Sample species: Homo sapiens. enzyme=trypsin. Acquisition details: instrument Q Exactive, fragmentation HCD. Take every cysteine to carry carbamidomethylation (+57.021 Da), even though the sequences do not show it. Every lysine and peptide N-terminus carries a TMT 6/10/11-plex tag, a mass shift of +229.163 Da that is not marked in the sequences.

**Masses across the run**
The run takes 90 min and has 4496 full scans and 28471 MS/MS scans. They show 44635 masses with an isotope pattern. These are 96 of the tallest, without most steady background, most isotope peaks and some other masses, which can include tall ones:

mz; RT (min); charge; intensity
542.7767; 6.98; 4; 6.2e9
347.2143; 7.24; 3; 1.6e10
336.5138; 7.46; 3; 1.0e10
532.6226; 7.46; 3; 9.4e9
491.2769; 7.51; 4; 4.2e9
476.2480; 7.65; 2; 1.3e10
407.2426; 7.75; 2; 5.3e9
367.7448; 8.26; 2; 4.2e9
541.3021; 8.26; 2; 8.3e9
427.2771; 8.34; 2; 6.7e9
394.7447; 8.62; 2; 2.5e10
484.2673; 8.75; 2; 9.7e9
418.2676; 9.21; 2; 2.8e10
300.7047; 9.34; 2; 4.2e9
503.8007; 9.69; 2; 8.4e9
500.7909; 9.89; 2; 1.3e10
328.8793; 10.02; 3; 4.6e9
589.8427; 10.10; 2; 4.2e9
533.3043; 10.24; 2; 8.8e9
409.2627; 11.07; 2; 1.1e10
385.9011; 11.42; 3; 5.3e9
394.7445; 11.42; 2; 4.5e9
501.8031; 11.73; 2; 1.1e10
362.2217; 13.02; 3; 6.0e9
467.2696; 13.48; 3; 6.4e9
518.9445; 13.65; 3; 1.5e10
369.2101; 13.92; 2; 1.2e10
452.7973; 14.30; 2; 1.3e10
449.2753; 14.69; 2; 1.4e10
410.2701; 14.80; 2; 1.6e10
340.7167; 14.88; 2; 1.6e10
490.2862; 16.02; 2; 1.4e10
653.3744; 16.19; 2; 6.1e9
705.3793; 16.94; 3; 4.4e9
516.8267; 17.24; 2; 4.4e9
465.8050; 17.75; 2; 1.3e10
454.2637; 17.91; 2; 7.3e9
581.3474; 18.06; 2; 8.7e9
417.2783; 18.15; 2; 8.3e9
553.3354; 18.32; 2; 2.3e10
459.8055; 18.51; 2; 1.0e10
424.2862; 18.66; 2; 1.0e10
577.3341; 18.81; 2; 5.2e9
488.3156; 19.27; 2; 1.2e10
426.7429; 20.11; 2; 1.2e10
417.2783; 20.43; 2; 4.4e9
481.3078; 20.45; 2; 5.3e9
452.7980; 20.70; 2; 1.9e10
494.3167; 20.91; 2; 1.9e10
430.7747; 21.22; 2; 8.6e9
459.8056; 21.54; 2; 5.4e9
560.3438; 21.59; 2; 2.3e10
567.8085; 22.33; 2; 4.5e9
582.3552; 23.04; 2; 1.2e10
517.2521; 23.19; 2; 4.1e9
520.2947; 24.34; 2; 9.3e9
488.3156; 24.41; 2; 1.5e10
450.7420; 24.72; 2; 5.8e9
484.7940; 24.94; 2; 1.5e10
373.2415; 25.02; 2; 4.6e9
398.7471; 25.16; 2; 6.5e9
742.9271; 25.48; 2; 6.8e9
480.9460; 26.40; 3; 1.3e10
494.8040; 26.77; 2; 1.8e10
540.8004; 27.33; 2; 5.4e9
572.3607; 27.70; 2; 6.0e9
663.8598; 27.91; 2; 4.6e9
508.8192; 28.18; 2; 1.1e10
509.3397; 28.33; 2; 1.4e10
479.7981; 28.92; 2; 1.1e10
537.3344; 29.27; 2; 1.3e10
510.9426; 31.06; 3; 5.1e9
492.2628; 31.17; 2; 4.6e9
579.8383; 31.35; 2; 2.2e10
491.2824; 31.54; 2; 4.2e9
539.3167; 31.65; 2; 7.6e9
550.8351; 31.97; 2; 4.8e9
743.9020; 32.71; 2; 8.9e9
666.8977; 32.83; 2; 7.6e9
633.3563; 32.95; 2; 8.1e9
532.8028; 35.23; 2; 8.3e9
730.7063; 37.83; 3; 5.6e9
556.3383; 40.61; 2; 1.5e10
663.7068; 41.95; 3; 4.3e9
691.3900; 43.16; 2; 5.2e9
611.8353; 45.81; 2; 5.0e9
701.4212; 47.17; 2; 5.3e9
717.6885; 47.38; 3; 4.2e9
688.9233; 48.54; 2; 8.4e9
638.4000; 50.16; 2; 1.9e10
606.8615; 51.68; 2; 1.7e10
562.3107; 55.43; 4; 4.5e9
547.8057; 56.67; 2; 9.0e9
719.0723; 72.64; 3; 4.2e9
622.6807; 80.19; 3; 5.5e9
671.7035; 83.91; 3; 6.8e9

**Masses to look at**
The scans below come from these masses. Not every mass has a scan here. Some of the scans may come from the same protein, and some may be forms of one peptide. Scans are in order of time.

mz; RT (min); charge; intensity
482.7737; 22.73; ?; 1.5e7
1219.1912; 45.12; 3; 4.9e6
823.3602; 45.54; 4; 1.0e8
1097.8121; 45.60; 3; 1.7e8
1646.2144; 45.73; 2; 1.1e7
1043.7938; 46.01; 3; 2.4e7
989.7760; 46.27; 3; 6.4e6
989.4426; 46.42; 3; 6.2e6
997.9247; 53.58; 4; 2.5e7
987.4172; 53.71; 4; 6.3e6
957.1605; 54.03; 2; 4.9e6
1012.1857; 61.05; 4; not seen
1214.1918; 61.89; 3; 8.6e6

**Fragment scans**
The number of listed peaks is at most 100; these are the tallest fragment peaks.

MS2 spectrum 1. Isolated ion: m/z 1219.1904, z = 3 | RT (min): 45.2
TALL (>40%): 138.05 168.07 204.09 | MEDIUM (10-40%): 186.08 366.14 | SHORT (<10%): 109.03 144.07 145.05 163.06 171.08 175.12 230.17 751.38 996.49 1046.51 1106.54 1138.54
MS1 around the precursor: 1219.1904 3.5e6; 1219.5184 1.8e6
Annotation: none made
Interpretation: not identified

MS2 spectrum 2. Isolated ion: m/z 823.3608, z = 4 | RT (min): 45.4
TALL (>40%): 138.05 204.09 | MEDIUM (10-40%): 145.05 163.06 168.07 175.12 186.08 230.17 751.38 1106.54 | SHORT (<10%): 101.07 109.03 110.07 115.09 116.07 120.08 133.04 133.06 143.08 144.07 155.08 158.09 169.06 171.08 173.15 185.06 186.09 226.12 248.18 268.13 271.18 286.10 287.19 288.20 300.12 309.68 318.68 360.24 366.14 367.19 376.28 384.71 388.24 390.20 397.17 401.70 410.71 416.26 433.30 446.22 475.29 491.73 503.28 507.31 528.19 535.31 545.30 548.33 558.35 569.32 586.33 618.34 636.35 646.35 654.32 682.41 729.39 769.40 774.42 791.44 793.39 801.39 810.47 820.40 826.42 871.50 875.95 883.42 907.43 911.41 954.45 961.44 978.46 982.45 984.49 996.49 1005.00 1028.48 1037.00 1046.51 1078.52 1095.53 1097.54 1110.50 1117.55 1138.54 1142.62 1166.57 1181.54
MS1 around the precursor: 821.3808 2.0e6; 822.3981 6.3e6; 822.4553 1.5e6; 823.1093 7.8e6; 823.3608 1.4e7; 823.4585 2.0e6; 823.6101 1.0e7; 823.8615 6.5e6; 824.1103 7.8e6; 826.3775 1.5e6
Annotation: y1 175.12, y2 288.20, y3 416.26, y4 545.30, y5 646.35, y6 793.39, y7 907.43, y8 978.46, b1 287.19, b2 388.24, b3 535.31, b4 636.35, b5 751.38, b6 911.41, b7 982.45, b8 1095.53, b9 1166.57, y1-NH3 158.09, y2-NH3 271.18, y6-CH4SO 729.39, y8-NH3 961.44, b4-H2O 618.34, a2 360.24, a3 507.31, a6 883.42, a7 954.45, ox HexNAc fragment 138.05, ox HexNAc fragment 144.07, ox HexNAc-2H2O 168.07, ox HexNAc-H2O 186.08, ox HexNAc 204.09, ox HexHexNAc 366.14, ox Hex2HexNAc 528.19, Y0(2+) 1037.00, Y1(2+) 1138.54, internal-AN 186.09, Imm-Q 101.07, Imm-F 120.08, Imm-C(cam) 133.04, intact tag 230.17
Interpretation: GTFTDCALAN(+1216.42)M(+15.99)TEQIR picked at isotope +1
Certainty: probable, 90%

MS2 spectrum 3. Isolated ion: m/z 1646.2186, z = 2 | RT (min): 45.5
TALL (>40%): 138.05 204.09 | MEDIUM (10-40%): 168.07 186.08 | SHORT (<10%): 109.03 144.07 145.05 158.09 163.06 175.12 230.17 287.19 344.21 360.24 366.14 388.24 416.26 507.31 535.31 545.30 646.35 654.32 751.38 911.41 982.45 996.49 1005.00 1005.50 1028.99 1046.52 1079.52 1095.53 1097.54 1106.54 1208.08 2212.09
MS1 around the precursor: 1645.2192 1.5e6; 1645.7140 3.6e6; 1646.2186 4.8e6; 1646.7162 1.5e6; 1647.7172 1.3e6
Annotation: none made
Interpretation: none found

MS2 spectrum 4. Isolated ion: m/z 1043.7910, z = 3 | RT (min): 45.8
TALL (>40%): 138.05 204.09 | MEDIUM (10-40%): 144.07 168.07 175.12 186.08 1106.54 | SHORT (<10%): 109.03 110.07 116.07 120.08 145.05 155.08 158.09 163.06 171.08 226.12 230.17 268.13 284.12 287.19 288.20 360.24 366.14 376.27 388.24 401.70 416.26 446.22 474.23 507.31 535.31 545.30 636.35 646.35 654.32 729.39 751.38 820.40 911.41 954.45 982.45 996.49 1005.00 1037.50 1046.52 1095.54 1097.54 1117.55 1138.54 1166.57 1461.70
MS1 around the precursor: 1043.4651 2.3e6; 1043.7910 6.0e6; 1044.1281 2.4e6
Annotation: none made
Interpretation: no reliable match

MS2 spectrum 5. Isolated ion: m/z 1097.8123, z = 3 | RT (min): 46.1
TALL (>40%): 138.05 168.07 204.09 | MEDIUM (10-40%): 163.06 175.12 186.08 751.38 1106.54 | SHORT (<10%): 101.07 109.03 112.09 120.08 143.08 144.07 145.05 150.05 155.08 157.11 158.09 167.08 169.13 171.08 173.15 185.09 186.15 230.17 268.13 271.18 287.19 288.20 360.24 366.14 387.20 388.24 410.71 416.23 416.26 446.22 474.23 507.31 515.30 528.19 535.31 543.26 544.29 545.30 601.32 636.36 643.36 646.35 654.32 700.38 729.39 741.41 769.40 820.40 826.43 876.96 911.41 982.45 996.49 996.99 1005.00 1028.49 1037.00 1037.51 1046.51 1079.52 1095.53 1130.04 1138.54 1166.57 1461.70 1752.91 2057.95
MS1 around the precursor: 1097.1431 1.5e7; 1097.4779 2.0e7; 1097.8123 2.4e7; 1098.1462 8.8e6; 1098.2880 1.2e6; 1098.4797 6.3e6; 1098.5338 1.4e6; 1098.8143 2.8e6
Annotation: y1 175.12, y2 288.20, y3 416.26, y4 545.30, y5 646.35, b1 287.19, b2 388.24, b3 535.31, b4 636.36, b5 751.38, b6 911.41, b7 982.45, b8 1095.53, b9 1166.57, y1-H2O 157.11, y1-NH3 158.09, y2-NH3 271.18, y6-CH4SO 729.39, a2 360.24, a3 507.31, ox HexNAc fragment 138.05, ox HexNAc fragment 144.07, ox HexNAc-2H2O 168.07, ox HexNAc-H2O 186.08, ox HexNAc 204.09, ox HexHexNAc 366.14, ox Hex2HexNAc 528.19, Y0(2+) 1037.00, Y1(2+) 1138.54, Imm-Q 101.07, Imm-R-NH3 112.09, Imm-F 120.08, intact tag 230.17, Y0(2+)+i 1037.51
Interpretation: GTFTDCALAN(+1216.42)M(+15.99)TEQIR picked at isotope +2
Certainty: probable, 90%

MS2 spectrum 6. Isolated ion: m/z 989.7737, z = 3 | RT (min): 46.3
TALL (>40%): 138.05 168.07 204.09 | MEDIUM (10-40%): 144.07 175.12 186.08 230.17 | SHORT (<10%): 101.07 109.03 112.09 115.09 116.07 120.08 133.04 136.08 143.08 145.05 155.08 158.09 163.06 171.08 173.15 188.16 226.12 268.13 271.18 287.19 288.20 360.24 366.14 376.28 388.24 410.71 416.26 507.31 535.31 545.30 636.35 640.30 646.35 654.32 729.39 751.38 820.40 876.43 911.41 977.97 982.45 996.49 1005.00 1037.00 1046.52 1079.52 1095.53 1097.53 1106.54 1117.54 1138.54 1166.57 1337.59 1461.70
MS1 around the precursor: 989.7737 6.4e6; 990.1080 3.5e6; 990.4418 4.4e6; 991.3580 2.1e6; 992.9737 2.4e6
Annotation: y1 175.12, y2 288.20, y3 416.26, y4 545.30, y5 646.35, b1 287.19, b2 388.24, b3 535.31, b4 636.35, b5 751.38, b6 911.41, b7 982.45, b8 1095.53, b9 1166.57, y1-NH3 158.09, y2-NH3 271.18, y6-CH4SO 729.39, a2 360.24, a3 507.31, ox HexNAc fragment 138.05, ox HexNAc fragment 144.07, ox HexNAc-2H2O 168.07, ox HexNAc-H2O 186.08, ox HexNAc 204.09, ox HexHexNAc 366.14, Y0(2+) 1037.00, Y1(2+) 1138.54, Imm-Q 101.07, Imm-R-NH3 112.09, Imm-F 120.08, Imm-C(cam) 133.04, intact tag 230.17
Interpretation: GTFTDCALAN(+892.32)M(+15.99)TEQIR picked at isotope +2
Certainty: probable, 90%

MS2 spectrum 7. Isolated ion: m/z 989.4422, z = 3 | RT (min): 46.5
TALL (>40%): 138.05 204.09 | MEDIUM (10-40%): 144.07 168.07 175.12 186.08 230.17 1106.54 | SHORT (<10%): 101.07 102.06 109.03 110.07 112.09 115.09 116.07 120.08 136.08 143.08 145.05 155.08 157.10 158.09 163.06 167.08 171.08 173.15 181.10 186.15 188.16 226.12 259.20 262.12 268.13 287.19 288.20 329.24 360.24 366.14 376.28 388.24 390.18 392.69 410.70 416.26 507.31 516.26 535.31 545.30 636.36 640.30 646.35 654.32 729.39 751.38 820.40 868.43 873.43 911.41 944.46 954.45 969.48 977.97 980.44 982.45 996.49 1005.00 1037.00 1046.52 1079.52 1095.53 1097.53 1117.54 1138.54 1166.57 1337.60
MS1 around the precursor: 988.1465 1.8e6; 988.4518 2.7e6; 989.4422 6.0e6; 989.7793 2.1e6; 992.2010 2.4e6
Annotation: y1 175.12, y2 288.20, y3 416.26, y4 545.30, y5 646.35, b1 287.19, b2 388.24, b3 535.31, b4 636.36, b5 751.38, b6 911.41, b7 982.45, b8 1095.53, b9 1166.57, y1-NH3 158.09, y6-CH4SO 729.39, a1 259.20, a2 360.24, a3 507.31, a7 954.45, ox HexNAc fragment 138.05, ox HexNAc fragment 144.07, ox HexNAc-2H2O 168.07, ox HexNAc-H2O 186.08, ox HexNAc 204.09, ox HexHexNAc 366.14, Y0(2+) 1037.00, Y1(2+) 1138.54, Imm-Q 101.07, Imm-E 102.06, Imm-R-NH3 112.09, Imm-F 120.08, intact tag 230.17
Interpretation: GTFTDCALAN(+892.32)M(+15.99)TEQIR picked at isotope +1
Certainty: probable, 90%

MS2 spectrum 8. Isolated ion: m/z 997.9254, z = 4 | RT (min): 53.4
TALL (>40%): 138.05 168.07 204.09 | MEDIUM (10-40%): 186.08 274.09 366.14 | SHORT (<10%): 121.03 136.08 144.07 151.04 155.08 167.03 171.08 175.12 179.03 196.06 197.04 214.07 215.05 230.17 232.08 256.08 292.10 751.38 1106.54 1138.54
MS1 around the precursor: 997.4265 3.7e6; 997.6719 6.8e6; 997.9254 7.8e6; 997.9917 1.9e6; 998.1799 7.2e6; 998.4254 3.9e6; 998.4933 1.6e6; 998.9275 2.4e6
Annotation: none made
Interpretation: unknown

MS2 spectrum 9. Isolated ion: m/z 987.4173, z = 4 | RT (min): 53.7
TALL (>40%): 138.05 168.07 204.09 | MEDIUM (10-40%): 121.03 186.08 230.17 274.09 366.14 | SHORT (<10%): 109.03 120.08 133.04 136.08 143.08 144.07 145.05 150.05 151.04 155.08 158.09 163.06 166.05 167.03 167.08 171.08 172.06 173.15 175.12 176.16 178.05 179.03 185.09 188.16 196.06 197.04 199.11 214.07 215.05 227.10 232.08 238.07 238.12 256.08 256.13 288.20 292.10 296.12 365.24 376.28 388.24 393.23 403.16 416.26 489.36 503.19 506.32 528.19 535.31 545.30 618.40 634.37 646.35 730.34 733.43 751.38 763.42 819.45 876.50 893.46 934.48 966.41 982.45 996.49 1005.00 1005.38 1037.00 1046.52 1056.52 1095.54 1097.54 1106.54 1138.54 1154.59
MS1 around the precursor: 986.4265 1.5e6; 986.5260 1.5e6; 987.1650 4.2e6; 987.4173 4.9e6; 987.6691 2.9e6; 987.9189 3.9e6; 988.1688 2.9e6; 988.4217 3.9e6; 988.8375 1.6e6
Annotation: y1 175.12, y2 288.20, y3 416.26, y4 545.30, y5 646.35, b2 388.24, b3 535.31, b5 751.38, b7 982.45, b8 1095.54, y1-NH3 158.09, ox HexNAc fragment 138.05, ox HexNAc fragment 144.07, ox HexNAc-2H2O 168.07, ox HexNAc-H2O 186.08, ox HexNAc 204.09, ox NeuAc-H2O 274.09, ox NeuAc 292.10, ox HexHexNAc 366.14, ox Hex2HexNAc 528.19, Y0(2+) 1037.00, Y1(2+) 1138.54, Imm-F 120.08, Imm-C(cam) 133.04, intact tag 230.17
Interpretation: GTFTDCALAN(+1872.65)M(+15.99)TEQIR picked at isotope +1
Certainty: probable, 90%

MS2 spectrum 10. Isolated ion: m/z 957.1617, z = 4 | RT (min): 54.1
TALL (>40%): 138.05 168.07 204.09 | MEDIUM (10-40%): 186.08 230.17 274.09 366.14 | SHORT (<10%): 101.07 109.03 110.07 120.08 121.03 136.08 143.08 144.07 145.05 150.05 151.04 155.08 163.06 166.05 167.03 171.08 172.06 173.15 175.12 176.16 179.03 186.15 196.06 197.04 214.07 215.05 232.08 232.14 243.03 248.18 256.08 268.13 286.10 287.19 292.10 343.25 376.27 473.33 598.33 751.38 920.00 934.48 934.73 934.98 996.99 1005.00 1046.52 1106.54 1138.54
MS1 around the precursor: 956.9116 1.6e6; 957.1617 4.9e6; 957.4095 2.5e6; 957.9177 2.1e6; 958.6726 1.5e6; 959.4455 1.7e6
Annotation: none made
Interpretation: unidentified

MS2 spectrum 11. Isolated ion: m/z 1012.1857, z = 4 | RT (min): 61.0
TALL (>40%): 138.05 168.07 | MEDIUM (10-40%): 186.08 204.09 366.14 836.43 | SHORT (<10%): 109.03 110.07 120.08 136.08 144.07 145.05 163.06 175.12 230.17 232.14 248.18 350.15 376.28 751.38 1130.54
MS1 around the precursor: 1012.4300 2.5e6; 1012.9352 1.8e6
Annotation: none made
Interpretation: no confident match

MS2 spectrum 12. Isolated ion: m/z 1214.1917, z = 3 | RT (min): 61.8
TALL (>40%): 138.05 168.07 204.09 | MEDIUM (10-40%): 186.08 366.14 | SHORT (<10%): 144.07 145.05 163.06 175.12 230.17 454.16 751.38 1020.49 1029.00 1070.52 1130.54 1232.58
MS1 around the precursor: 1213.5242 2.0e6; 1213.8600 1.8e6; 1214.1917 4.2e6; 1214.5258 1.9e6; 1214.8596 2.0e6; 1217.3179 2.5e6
Annotation: none made
Interpretation: unidentified

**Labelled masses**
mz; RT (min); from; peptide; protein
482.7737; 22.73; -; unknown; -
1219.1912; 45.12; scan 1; unknown; -
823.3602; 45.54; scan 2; GTFTDCALAN(+1216.42)M(+15.99)TEQIR picked at isotope +1; COL6A2
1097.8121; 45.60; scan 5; GTFTDCALAN(+1216.42)M(+15.99)TEQIR picked at isotope +2; COL6A2
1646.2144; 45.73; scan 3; unknown; -
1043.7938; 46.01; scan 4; unknown; -
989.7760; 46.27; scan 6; GTFTDCALAN(+892.32)M(+15.99)TEQIR picked at isotope +2; COL6A2
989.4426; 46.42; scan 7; GTFTDCALAN(+892.32)M(+15.99)TEQIR picked at isotope +1; COL6A2
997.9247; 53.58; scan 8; unknown; -
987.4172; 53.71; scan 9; GTFTDCALAN(+1872.65)M(+15.99)TEQIR picked at isotope +1; COL6A2
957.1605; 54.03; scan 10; unknown; -
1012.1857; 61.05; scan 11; unknown; -
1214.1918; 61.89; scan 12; unknown; -